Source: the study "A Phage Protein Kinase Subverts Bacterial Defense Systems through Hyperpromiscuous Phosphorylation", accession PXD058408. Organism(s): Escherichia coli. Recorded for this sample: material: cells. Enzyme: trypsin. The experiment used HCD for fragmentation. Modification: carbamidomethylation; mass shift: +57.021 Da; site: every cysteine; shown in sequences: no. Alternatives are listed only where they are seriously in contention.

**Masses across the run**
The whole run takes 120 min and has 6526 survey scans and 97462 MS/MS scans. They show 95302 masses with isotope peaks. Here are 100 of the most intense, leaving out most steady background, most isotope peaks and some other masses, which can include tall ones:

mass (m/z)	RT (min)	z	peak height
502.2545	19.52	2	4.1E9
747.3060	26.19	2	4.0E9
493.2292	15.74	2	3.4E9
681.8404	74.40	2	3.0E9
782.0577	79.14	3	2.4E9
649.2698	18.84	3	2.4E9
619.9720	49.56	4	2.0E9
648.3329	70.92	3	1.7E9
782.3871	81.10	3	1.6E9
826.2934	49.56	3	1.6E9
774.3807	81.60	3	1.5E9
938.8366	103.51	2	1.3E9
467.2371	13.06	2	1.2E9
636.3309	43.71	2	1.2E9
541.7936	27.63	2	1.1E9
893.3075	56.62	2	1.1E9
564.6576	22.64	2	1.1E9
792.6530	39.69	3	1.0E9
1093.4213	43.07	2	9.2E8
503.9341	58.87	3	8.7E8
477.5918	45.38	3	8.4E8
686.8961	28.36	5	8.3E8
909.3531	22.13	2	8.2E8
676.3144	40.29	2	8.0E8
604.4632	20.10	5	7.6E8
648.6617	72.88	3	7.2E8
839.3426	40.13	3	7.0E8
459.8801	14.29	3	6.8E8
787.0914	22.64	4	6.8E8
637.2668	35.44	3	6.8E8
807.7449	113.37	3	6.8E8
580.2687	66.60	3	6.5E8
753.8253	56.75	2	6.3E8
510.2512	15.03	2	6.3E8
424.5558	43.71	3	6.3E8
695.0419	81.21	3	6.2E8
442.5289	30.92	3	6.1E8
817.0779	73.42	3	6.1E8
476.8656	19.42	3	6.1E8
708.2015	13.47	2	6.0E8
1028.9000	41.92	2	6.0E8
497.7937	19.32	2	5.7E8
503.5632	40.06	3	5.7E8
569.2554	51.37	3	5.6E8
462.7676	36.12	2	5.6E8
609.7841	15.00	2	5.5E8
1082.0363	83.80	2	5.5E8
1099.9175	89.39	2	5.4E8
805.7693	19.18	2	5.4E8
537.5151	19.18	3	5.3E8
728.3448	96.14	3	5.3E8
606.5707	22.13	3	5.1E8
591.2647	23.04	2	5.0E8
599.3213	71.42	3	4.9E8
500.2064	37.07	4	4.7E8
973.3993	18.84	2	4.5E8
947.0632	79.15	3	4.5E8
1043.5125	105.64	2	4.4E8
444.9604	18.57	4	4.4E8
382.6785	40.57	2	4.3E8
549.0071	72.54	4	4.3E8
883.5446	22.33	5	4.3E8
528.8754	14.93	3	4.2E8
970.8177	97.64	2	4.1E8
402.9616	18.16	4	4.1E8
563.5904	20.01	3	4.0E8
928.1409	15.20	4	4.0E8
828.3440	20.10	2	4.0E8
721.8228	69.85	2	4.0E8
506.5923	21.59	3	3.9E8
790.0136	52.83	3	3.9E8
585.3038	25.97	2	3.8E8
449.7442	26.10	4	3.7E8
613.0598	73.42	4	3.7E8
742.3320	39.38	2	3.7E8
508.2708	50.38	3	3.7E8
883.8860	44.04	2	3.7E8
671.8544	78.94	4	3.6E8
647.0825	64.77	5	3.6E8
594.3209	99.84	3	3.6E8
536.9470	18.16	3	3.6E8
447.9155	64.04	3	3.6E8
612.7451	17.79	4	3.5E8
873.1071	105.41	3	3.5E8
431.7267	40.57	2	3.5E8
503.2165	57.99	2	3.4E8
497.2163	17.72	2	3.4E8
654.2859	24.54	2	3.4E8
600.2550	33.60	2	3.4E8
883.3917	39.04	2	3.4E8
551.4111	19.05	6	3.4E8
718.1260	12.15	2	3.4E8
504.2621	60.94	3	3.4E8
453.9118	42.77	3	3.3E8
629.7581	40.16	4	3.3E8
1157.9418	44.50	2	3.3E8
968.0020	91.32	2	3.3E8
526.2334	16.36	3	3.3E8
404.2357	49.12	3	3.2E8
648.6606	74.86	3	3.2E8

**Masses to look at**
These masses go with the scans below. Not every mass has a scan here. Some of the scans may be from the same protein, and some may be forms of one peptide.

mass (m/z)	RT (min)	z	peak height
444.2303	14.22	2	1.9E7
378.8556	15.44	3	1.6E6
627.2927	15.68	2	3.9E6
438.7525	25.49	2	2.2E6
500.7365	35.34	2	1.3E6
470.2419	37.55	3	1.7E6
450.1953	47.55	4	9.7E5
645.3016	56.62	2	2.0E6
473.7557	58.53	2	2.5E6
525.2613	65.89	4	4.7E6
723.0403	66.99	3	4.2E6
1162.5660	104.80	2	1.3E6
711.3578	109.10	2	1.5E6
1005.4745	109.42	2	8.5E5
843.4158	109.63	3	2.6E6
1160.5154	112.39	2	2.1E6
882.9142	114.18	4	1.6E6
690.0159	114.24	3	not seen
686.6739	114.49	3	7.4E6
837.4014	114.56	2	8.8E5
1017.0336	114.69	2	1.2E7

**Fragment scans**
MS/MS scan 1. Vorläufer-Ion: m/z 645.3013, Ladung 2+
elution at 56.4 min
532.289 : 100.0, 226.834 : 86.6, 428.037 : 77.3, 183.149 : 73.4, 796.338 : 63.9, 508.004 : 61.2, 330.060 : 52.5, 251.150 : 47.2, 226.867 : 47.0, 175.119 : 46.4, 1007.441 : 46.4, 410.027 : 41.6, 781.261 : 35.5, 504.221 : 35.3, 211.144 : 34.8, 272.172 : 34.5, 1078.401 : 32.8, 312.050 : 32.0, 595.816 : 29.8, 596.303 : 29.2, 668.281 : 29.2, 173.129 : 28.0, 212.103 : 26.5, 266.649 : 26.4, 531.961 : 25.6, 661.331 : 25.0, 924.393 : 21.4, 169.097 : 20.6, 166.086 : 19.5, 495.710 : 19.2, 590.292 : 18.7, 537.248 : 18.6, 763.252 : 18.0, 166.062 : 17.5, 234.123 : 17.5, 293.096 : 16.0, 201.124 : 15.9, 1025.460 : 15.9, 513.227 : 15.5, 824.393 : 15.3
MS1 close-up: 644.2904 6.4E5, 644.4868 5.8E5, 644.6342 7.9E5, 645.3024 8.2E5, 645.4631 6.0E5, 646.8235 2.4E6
Matched peaks: 166.086: y1 | 251.150: b2 | 504.221: b9-H2O++ | 513.227: b9++ | 537.248: b5 | 668.281: b6 | 796.338: b7 | 924.393: b8 | 1007.441: b9-H2O | 1025.460: b9
Top hit: IHNGDMQQTVF (prob. 0.99)
From: Aspartate--tRNA ligase (aspS, P21889)

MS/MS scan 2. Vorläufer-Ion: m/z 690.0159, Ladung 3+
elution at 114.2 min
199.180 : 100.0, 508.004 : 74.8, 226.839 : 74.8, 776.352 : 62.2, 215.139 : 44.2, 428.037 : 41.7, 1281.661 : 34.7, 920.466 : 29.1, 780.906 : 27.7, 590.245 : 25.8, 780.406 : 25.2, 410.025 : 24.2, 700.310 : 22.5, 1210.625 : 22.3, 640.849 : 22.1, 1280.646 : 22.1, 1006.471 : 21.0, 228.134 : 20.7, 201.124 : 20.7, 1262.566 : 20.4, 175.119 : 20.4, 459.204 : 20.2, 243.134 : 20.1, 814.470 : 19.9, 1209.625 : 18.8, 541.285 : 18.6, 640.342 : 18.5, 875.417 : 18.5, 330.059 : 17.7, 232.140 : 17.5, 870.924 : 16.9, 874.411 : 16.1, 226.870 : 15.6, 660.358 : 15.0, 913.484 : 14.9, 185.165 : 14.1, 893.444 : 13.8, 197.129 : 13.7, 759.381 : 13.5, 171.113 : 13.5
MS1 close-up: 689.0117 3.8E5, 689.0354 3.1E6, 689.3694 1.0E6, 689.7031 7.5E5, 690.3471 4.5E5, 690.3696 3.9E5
Matched peaks: 175.119: y1 | 215.139: a2 | 232.140: y2 | 243.134: b2 | 590.245: y5 | 700.310: y13++ | 776.352: y7 | 875.417: y8 | 1262.566: y12
Top hit: EIIVTIHADNSVSVQDDGR (prob. 0.90)
From: DNA gyrase subunit B (gyrB, P0AES7)

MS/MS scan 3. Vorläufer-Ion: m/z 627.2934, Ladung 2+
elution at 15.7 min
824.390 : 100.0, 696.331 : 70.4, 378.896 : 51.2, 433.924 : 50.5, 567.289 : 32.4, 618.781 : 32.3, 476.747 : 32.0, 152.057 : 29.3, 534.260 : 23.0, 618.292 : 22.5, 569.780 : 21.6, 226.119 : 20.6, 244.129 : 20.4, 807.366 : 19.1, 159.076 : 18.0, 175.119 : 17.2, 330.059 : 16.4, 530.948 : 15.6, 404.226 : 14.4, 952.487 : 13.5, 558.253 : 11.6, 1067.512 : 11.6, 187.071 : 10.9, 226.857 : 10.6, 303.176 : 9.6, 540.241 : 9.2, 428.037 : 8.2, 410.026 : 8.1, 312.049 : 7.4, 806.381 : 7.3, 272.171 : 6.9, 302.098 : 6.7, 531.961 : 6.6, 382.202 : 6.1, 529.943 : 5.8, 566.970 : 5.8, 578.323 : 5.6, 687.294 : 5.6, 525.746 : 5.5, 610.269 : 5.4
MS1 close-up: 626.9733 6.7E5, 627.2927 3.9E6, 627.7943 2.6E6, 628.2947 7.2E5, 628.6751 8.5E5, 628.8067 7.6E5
Matched peaks: 159.076: a2 | 175.119: y1 | 187.071: b2 | 244.129: int(DK) | 302.098: b3 | 303.176: y3 | 404.226: y4 | 476.747: y8++ | 525.746: y9-NH3++ | 534.260: y9++ | 540.241: b10++ | 558.253: b5 | 567.289: y5 | 569.780: y10++ | 618.292: precursor-H2O++ | 618.781: precursor-NH3++ | 687.294: b6 | 696.331: y6 | 806.381: y7-H2O | 807.366: y7-NH3 | 824.390: y7 | 952.487: y8 | 1067.512: y9
Top hit: DADKQEYTGAR (prob. 0.99)
From: ATP-dependent RNA helicase HrpA (hrpA, P43329)

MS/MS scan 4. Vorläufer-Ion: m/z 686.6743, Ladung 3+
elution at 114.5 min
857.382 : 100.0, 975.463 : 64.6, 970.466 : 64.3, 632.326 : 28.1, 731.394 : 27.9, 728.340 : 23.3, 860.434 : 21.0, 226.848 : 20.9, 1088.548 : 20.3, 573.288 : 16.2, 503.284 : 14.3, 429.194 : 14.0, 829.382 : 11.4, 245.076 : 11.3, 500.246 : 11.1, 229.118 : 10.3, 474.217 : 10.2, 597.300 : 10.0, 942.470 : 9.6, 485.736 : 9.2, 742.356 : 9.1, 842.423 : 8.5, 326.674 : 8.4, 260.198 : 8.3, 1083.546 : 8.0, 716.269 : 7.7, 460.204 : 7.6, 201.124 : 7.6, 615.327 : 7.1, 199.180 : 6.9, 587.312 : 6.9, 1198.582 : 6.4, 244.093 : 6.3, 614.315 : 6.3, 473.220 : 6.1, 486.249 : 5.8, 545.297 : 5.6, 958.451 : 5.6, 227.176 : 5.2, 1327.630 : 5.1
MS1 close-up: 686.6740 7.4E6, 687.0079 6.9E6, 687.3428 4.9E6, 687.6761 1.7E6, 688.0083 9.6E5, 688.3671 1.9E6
Matched peaks: 199.180: int(LL-CO) | 201.124: a2 | 227.176: int(LL) | 229.118: b2 | 244.093: int(EN) | 245.076: int(DE) | 260.198: y2 | 429.194: b7++ | 485.736: b8++ | 500.246: b4 | 503.284: y4 | 597.300: b5 | 614.315: y5-H2O | 632.326: y5 | 728.340: b6 | 731.394: y6 | 829.382: a7 | 842.423: y7-H2O | 857.382: b7 | 860.434: y7 | 942.470: a8 | 970.466: b8 | 975.463: y8 | 1083.546: b9 | 1088.548: y9 | 1198.582: b10 | 1327.630: b11
Top hit: DIRDPMELLDEVENELK (prob. 0.99)
From: Peptide chain release factor 3 (prfC, P0A7I6)

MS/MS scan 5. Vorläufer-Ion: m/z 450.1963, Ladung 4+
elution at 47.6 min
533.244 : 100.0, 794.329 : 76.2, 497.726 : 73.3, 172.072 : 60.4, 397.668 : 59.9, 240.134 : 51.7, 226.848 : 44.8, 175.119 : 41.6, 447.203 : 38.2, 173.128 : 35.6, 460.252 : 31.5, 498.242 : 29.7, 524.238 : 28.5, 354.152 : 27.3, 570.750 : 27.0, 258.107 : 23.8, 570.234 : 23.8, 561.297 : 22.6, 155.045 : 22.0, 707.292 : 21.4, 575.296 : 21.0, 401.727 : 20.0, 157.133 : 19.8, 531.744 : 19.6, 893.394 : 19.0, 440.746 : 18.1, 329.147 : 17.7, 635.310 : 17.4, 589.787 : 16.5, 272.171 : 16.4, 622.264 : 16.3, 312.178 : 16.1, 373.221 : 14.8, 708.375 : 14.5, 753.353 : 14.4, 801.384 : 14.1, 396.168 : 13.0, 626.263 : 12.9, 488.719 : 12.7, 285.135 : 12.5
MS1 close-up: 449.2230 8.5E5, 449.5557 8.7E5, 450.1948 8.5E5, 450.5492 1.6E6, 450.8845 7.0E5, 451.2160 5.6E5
Matched peaks: 175.119: y1 | 258.107: b3 | 312.178: y2 | 329.147: b4 | 533.244: y8-H2O++ | 570.750: y9++ | 626.263: y10-H2O++ | 635.310: y4
Top hit: AADAAEEGGDEFHWHR (prob. 0.90)
From: Chromosome partition protein MukF (mukF, Q8XDG2)

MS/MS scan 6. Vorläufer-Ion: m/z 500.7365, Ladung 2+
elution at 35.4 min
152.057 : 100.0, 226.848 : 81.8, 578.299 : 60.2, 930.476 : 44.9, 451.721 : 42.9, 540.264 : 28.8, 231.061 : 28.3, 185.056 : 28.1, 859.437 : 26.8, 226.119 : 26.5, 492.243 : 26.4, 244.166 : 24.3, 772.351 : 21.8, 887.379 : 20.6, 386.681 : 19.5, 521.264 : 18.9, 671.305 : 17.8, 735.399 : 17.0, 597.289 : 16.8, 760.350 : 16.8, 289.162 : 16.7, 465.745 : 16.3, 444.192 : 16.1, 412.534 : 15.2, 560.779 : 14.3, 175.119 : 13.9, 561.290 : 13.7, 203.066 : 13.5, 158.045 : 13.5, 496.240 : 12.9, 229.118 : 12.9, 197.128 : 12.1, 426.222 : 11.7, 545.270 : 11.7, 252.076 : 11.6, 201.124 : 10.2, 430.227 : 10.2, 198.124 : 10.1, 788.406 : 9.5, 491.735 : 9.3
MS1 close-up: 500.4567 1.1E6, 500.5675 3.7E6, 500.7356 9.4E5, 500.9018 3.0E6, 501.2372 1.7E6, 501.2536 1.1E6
Matched peaks: 175.119: y1 | 201.124: a2 | 229.118: b2 | 289.162: y3 | 386.681: y7++ | 426.222: y4 | 444.192: y8++ | 491.735: precursor-H2O++ | 540.264: y5 | 671.305: y6 | 772.351: y7 | 887.379: y8
Top hit: LDTMNHGGR (prob. 0.99)
From: L-threonine 3-dehydrogenase (tdh, Q8XEJ1)

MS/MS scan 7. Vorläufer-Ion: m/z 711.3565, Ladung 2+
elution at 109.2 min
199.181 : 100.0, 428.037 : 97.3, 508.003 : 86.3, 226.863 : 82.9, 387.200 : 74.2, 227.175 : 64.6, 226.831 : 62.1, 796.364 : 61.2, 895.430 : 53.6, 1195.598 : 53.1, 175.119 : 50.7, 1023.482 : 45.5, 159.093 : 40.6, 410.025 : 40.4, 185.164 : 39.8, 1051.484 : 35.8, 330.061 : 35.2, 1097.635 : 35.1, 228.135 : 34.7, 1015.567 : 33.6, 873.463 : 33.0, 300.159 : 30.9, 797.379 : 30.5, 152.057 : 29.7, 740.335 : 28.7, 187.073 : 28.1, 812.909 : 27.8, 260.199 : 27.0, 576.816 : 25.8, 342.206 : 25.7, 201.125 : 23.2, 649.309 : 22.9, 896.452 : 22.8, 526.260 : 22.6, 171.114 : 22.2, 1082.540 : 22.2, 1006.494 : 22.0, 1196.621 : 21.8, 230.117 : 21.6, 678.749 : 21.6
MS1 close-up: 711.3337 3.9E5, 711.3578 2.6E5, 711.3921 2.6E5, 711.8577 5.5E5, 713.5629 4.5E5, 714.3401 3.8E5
Matched peaks: 175.119: y1 | 187.073: b2 | 300.159: b3 | 387.200: y3 | 796.364: y6 | 895.430: y7 | 1023.482: y8
Top hit: EGIVQVFFDPDR (prob. 0.99)
From: Aspartate--tRNA ligase (aspS, P21889)

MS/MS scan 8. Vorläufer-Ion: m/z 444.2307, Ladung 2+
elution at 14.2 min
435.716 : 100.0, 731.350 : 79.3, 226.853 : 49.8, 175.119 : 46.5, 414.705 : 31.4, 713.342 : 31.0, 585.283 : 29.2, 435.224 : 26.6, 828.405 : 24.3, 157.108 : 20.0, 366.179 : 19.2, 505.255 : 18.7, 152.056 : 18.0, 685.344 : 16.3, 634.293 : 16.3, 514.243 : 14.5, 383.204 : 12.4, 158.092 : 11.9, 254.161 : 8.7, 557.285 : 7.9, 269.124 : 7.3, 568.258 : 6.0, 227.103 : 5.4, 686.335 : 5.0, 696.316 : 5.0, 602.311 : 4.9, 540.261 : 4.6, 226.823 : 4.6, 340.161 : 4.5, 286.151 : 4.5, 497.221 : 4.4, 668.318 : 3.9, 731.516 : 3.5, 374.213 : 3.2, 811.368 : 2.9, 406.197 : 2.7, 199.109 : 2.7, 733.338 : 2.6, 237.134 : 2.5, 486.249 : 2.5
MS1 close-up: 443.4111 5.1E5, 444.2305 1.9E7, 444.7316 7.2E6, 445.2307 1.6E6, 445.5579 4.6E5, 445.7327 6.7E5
Matched peaks: 157.108: y1-H2O | 158.092: y1-NH3 | 175.119: y1 | 199.109: int(PE-CO) | 227.103: int(PE) | 237.134: b2-NH3 | 254.161: b2 | 286.151: y2-NH3 | 366.179: y6++ | 374.213: y3 | 383.204: b3 | 435.224: precursor-H2O++ | 435.716: precursor-NH3++ | 486.249: a4 | 497.221: b4-NH3 | 505.255: y4 | 514.243: b4 | 557.285: a5 | 568.258: b5-NH3 | 585.283: b5 | 634.293: y5 | 685.344: a6 | 696.316: b6-NH3 | 713.342: b6 | 731.350: y6
Top hit: RPEMAQR (prob. 0.99)
From: Aspartate--tRNA ligase (aspS, P21889)

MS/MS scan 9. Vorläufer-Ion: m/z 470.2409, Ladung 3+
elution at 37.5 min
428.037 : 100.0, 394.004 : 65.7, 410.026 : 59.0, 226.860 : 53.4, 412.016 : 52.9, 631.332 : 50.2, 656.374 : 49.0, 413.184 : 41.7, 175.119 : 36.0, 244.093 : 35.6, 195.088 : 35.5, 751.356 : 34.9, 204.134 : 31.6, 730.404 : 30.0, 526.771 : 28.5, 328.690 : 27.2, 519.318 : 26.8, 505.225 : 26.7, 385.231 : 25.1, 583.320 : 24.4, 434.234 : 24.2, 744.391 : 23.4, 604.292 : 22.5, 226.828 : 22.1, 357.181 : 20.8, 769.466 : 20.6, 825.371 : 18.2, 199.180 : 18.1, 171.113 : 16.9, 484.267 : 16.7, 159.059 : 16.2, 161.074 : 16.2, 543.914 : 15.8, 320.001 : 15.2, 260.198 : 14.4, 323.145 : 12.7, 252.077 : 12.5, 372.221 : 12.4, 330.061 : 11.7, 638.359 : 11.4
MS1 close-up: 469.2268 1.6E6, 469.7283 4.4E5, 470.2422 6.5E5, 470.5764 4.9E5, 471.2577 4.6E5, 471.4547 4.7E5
Matched peaks: 175.119: y1 | 244.093: b2 | 323.145: int(GQH) | 357.181: b3 | 434.234: y7++ | 484.267: y4 | 526.771: y9++ | 583.320: y10++ | 631.332: y5 | 730.404: y6
Top hit: DQIGQHVFTAHR (prob. 0.99)
From: tRNA pseudouridine synthase C (truC, Q8X6T6)

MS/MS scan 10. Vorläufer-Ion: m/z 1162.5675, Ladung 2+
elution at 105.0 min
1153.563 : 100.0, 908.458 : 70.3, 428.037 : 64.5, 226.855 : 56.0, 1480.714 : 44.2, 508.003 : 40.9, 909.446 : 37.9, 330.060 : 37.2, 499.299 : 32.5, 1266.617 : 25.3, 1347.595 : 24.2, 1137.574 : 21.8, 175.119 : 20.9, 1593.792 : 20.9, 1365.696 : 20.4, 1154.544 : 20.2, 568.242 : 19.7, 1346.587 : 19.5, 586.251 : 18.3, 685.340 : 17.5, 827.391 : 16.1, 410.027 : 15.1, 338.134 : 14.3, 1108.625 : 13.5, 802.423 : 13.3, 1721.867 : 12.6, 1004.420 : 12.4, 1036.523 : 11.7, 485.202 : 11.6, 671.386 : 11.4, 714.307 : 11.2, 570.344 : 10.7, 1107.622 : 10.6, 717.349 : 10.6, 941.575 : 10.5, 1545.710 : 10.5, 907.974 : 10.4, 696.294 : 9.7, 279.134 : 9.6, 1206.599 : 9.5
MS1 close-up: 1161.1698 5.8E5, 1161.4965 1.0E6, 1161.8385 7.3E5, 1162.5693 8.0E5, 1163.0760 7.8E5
Matched peaks: 175.119: y1 | 338.134: b3-NH3 | 485.202: b4-NH3 | 499.299: y4 | 570.344: y5 | 586.251: b5-NH3 | 671.386: y6 | 714.307: b6-NH3 | 802.423: y7 | 827.391: b7-NH3 | 1036.523: y9 | 1137.574: y10 | 1153.563: precursor-H2O++ | 1266.617: y11 | 1365.696: y12 | 1480.714: y13 | 1593.792: y14 | 1721.867: y15
Top hit: QPEFTQIDVETSFMTAPQVR (prob. 0.99)
From: Aspartate--tRNA ligase (aspS, P21889)

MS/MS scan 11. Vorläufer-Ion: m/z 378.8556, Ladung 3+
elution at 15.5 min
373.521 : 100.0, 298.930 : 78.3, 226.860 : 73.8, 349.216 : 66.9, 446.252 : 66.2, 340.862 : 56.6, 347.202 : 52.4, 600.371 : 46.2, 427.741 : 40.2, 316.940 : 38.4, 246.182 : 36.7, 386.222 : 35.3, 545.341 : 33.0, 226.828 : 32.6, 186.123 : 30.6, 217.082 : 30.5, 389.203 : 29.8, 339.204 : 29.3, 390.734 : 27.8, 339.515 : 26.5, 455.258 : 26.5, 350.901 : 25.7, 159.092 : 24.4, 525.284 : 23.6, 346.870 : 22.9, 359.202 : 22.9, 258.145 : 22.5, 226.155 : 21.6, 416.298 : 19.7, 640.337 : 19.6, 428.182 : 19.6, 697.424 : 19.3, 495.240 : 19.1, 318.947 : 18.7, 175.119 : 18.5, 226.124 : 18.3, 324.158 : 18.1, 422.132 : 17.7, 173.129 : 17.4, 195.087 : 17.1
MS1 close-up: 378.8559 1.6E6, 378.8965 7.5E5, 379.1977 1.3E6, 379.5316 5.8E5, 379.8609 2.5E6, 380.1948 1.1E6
Matched peaks: 175.119: y1 | 217.082: a2 | 545.341: y4
Top hit: EDEDVKEIR selected as M+2 (prob. 0.25); alternatively anything else (prob. 0.75)
From: ATP-dependent RNA helicase HrpA (hrpA, P43329), if the peptide is right

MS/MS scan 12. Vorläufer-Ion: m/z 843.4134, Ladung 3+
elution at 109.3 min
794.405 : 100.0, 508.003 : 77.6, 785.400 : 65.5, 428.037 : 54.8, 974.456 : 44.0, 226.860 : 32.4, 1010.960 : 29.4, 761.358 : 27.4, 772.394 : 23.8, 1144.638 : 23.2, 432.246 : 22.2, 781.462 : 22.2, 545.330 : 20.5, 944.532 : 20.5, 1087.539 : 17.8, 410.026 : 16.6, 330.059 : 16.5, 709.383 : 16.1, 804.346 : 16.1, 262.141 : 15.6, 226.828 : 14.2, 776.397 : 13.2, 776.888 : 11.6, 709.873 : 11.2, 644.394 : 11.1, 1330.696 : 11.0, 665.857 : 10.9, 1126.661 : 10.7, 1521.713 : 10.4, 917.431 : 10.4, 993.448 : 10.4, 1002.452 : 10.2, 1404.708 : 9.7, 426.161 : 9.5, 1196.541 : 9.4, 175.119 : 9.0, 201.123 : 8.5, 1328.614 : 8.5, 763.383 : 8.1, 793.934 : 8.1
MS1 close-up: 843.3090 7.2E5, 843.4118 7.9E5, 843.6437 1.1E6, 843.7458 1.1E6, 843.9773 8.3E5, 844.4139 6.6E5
Matched peaks: 175.119: y1 | 794.405: y14-NH3++ | 804.346: y6 | 917.431: y7 | 974.456: y8 | 1087.539: y9 | 1328.614: b12 | 1404.708: y12
Top hit: IHNGDMQQTVFGILGINEEEQR (prob. 0.90)
From: Aspartate--tRNA ligase (aspS, P21889)

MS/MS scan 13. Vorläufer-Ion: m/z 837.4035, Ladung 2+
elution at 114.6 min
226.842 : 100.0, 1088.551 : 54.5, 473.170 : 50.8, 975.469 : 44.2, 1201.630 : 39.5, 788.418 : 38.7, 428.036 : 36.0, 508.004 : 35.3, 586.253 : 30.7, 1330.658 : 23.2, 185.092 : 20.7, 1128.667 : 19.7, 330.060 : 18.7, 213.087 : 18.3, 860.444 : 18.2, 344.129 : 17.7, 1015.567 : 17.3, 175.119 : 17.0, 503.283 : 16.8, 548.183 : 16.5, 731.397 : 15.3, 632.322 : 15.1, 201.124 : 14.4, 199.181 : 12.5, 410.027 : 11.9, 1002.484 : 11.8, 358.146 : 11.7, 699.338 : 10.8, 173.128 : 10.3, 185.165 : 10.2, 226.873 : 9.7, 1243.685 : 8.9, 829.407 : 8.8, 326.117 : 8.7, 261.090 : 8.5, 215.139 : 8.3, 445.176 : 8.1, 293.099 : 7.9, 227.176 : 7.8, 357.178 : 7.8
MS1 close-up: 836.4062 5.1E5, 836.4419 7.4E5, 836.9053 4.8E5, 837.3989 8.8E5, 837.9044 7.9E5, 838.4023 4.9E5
Against scan 4, the neutral mass is about 384.21 Da lighter. Shared peaks include scan 4's y4, y5, y6, y7, y8 and y9. Shifted by that mass: scan 4's b5 to 213.087 (b2 here), b6 to 344.129 (b3 here), b7 to 473.170 (b4 here), b8 to 586.253 (b5 here), b9 to 699.338 (b6 here).
Matched peaks: 185.092: a2 | 199.181: int(LL-CO) | 213.087: b2 | 227.176: int(LL) | 261.090: int(ME) | 326.117: b3-H2O | 344.129: b3 | 357.178: int(NEL) | 358.146: int(PME) | 445.176: a4 | 473.170: b4 | 503.283: y4 | 586.253: b5 | 632.322: y5 | 699.338: b6 | 731.397: y6 | 860.444: y7 | 975.469: y8 | 1088.551: y9 | 1201.630: y10 | 1330.658: y11
Top hit: DPMELLDEVENELK (prob. 0.99)
From: Peptide chain release factor 3 (prfC, P0A7I6)

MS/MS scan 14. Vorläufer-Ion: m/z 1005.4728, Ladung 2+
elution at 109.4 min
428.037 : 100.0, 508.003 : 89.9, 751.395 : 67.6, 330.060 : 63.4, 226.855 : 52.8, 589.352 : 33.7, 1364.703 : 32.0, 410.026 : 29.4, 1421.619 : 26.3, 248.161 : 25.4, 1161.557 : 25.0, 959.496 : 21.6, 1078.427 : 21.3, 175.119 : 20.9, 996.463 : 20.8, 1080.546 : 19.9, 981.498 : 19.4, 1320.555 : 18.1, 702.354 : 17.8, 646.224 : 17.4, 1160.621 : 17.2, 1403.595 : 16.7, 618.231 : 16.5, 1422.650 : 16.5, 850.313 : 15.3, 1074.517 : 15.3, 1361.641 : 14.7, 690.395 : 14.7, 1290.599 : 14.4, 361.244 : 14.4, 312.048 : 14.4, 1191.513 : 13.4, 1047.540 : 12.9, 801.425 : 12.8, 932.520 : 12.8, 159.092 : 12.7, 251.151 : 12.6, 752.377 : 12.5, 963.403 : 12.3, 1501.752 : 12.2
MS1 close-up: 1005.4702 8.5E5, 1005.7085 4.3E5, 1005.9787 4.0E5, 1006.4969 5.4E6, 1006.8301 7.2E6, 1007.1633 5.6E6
Matched peaks: 248.161: y2 | 361.244: y3 | 618.231: a5 | 646.224: b5 | 690.395: y6 | 751.395: y13++ | 801.425: y7-H2O | 850.313: b7 | 932.520: y8 | 963.403: b8 | 996.463: precursor-H2O++ | 1047.540: y9 | 1078.427: b9 | 1160.621: y10 | 1191.513: b10 | 1320.555: b11 | 1364.703: y12 | 1403.595: b12-H2O | 1421.619: b12 | 1501.752: y13
Top hit: FMDDHGFLDIETPMLTK (prob. 0.99)
From: Aspartate--tRNA ligase (aspS, P21889)

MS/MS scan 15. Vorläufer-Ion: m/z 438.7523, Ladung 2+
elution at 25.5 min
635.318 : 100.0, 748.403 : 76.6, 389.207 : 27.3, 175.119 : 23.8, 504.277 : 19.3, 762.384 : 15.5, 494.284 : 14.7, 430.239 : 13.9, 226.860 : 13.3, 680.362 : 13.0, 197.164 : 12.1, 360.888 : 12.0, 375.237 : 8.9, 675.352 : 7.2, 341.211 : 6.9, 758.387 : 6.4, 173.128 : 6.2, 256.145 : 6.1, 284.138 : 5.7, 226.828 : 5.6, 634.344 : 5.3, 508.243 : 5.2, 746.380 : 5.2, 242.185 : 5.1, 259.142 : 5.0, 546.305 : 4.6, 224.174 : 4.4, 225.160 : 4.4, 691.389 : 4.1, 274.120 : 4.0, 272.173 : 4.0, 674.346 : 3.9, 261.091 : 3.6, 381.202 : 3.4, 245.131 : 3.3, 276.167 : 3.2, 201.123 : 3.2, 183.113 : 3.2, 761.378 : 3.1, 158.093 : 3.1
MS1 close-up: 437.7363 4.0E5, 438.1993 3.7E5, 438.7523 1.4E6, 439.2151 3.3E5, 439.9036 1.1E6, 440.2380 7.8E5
Matched peaks: 158.093: y1-NH3 | 173.128: int(VT-CO) | 175.119: y1 | 183.113: int(VT-H2O) | 201.123: int(VT) | 224.174: b2-H2O | 225.160: b2-NH3 | 242.185: b2 | 245.131: int(LM) | 259.142: y2-NH3 | 261.091: int(ME) | 276.167: y2 | 375.237: y3 | 430.239: precursor-NH3++ | 504.277: y4 | 635.318: y5 | 748.403: y6
Top hit: KLMEVTR (prob. 0.99)
From: Peptide chain release factor 3 (prfC, P0A7I6)

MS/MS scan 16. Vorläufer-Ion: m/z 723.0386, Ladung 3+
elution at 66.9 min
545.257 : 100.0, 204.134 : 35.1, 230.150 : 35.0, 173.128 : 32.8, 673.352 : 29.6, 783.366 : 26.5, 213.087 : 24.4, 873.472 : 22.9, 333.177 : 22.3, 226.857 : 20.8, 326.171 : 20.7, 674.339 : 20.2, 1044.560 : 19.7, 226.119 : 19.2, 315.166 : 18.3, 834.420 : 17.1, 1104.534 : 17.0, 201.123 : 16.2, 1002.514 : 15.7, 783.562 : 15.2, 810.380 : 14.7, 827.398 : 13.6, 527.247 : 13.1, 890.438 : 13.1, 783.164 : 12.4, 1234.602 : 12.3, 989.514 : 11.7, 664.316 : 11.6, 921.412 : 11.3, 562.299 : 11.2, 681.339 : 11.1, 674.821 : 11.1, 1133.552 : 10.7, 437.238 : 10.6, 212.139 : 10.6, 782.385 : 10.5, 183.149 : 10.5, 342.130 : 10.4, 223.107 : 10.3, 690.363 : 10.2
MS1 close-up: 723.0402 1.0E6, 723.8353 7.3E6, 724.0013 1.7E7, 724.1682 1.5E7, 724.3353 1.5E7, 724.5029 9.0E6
Matched peaks: 545.257: y5-H2O | 664.316: y6 | 810.380: b7-NH3 | 827.398: b7 | 834.420: y8 | 1044.560: y10
Top hit: QIYEHGVPQAPLAVTGETEK (prob. 0.60); alternatively anything else (prob. 0.40)
From: DNA gyrase subunit B (gyrB, P0AES7), if the peptide is right

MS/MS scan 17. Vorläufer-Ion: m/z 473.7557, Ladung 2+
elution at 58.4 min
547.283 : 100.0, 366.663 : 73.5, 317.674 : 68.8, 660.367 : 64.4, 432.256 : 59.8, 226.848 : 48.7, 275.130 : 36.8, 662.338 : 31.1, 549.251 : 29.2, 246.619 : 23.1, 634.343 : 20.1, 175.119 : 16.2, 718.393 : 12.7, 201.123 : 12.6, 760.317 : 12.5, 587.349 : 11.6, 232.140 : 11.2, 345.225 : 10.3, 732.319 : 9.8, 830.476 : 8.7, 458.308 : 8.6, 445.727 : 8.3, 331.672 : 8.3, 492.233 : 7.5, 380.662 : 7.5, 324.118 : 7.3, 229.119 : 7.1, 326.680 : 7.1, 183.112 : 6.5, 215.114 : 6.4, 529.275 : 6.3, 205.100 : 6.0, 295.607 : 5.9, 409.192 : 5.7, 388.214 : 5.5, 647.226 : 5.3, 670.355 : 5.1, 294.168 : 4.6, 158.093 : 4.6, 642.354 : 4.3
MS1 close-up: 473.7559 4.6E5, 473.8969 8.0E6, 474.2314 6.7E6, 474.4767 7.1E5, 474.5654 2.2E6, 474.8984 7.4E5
Matched peaks: 158.093: y1-NH3 | 175.119: y1 | 201.123: a2 | 229.119: b2 | 458.308: y4 | 587.349: y5 | 718.393: y6
Top hit: EVMEALVR (prob. 0.90)
From: Aspartate--tRNA ligase (aspS, P21889)

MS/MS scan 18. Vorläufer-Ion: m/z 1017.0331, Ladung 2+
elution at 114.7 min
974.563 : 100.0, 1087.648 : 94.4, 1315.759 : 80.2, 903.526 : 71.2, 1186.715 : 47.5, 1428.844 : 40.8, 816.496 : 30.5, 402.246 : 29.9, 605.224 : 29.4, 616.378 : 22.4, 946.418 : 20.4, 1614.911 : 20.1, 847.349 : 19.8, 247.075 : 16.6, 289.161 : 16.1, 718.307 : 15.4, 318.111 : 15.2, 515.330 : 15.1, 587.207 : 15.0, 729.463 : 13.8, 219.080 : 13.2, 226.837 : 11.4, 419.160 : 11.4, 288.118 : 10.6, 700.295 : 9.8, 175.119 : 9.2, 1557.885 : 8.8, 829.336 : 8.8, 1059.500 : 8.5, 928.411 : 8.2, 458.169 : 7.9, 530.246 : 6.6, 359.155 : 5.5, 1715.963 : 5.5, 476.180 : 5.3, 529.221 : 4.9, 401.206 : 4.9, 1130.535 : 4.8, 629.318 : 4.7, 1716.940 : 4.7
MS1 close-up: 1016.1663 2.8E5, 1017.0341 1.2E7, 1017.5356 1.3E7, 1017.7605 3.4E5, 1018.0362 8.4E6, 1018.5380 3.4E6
Matched peaks: 175.119: y1 | 219.080: a2 | 247.075: b2 | 288.118: int(TGE) | 289.161: y2 | 318.111: b3 | 359.155: int(ATGE) | 401.206: int(TGEI) | 402.246: y3 | 419.160: b4 | 458.169: b5-H2O | 476.180: b5 | 515.330: y4 | 605.224: b6 | 616.378: y5 | 700.295: b7-H2O | 718.307: b7 | 729.463: y6 | 816.496: y7 | 829.336: b8-H2O | 847.349: b8 | 903.526: y8 | 928.411: b9-H2O | 946.418: b9 | 974.563: y9 | 1059.500: b10 | 1087.648: y10 | 1130.535: b11 | 1186.715: y11 | 1315.759: y12 | 1428.844: y13 | 1557.885: y14 | 1614.911: y15 | 1715.963: y16
Top hit: DMATGEIEVLASSLTIINR (prob. 0.99)
From: Aspartate--tRNA ligase (aspS, P21889)

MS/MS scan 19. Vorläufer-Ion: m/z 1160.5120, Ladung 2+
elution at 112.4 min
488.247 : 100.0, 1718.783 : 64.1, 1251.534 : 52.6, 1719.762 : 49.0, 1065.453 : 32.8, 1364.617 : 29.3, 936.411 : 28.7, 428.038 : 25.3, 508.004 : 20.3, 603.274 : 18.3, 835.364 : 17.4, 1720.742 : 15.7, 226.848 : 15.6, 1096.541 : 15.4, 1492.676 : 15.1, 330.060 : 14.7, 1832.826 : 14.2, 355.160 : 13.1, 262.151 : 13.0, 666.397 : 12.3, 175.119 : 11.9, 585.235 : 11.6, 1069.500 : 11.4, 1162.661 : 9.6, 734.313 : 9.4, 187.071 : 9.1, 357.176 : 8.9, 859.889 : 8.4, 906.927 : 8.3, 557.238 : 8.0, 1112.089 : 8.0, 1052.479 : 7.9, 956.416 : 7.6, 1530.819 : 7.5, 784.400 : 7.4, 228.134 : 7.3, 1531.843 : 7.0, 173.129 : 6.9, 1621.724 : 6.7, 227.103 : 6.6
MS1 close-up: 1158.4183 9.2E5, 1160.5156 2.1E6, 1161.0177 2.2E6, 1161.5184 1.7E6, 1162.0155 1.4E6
Matched peaks: 175.119: y1 | 187.071: int(GE) | 227.103: int(PE) | 228.134: b3 | 262.151: y2 | 355.160: int(PEQ) | 357.176: b4 | 488.247: y4 | 585.235: b6-NH3 | 603.274: y5 | 734.313: y6 | 835.364: y7 | 859.889: y14++ | 936.411: y8 | 956.416: b9 | 1052.479: b10-NH3 | 1065.453: y9 | 1069.500: b10 | 1251.534: y10 | 1364.617: y11 | 1492.676: y12 | 1621.724: y13 | 1718.783: y14 | 1832.826: y15
Top hit: GLGEMNPEQLWETTMDPESR (prob. 0.99)
From: DNA gyrase subunit B (gyrB, P0AES7)

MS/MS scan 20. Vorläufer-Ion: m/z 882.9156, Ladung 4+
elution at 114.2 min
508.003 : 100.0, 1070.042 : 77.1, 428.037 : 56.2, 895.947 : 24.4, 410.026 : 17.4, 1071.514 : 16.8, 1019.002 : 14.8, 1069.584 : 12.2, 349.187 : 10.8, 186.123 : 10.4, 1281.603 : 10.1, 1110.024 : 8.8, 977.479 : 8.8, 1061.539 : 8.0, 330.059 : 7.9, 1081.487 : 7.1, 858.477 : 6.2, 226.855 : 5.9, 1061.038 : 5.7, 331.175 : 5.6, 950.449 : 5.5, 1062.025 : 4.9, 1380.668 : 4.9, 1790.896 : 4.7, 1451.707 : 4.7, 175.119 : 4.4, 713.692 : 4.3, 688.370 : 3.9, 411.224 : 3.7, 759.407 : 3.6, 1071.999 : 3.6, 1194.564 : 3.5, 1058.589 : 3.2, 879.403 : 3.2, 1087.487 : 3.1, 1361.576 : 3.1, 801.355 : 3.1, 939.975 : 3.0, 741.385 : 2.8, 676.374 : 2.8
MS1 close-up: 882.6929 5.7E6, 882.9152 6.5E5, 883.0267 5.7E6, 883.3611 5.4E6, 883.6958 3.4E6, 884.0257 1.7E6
Matched peaks: 676.374: y6
Top hit: WAPLWVIDFPMFEDDGEGGLTAMHHPFTSPK (prob. 0.60); alternatively anything else (prob. 0.40)
From: Aspartate--tRNA ligase (aspS, P21889), if the peptide is right

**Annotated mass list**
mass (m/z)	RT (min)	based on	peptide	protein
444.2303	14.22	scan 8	RPEMAQR	aspS
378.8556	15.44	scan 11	EDEDVKEIR selected as M+2 (only a guess)	hrpA, if the peptide is right
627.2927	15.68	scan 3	DADKQEYTGAR	hrpA
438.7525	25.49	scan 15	KLMEVTR	prfC
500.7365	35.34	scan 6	LDTMNHGGR	tdh
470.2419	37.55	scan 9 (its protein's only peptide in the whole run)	DQIGQHVFTAHR	truC (rests on one peptide)
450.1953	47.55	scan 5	AADAAEEGGDEFHWHR	mukF
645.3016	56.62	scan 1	IHNGDMQQTVF	aspS
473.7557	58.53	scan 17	EVMEALVR	aspS
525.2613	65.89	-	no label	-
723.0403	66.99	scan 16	QIYEHGVPQAPLAVTGETEK (uncertain)	gyrB, if the peptide is right
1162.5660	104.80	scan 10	QPEFTQIDVETSFMTAPQVR	aspS
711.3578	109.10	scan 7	EGIVQVFFDPDR	aspS
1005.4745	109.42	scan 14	FMDDHGFLDIETPMLTK	aspS
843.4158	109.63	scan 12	IHNGDMQQTVFGILGINEEEQR	aspS
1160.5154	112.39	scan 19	GLGEMNPEQLWETTMDPESR	gyrB
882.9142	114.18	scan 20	WAPLWVIDFPMFEDDGEGGLTAMHHPFTSPK (uncertain)	aspS, if the peptide is right
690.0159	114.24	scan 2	EIIVTIHADNSVSVQDDGR	gyrB
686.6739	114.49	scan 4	DIRDPMELLDEVENELK	prfC
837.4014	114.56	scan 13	DPMELLDEVENELK	prfC
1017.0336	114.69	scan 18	DMATGEIEVLASSLTIINR	aspS

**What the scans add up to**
- Scans 1, 7, 8, 10, 12, 14, 17 and 18: 8 peptides of Aspartate--tRNA ligase (aspS, P21889). These scans cover residues 42-53, 86-104, 131-137, 151-167, 226-253 and 490-511 of its 590 residues. Scan 20 may belong here too.
- Scans 2 and 19: 2 peptides of DNA gyrase subunit B (gyrB, P0AES7). These scans cover residues 58-76 and 741-760 of its 804 residues. Scan 16 may belong here too.
- Scans 4, 13 and 15: 3 peptides of Peptide chain release factor 3 (prfC, P0A7I6). These scans cover residues 125-131 and 147-163 of its 529 residues.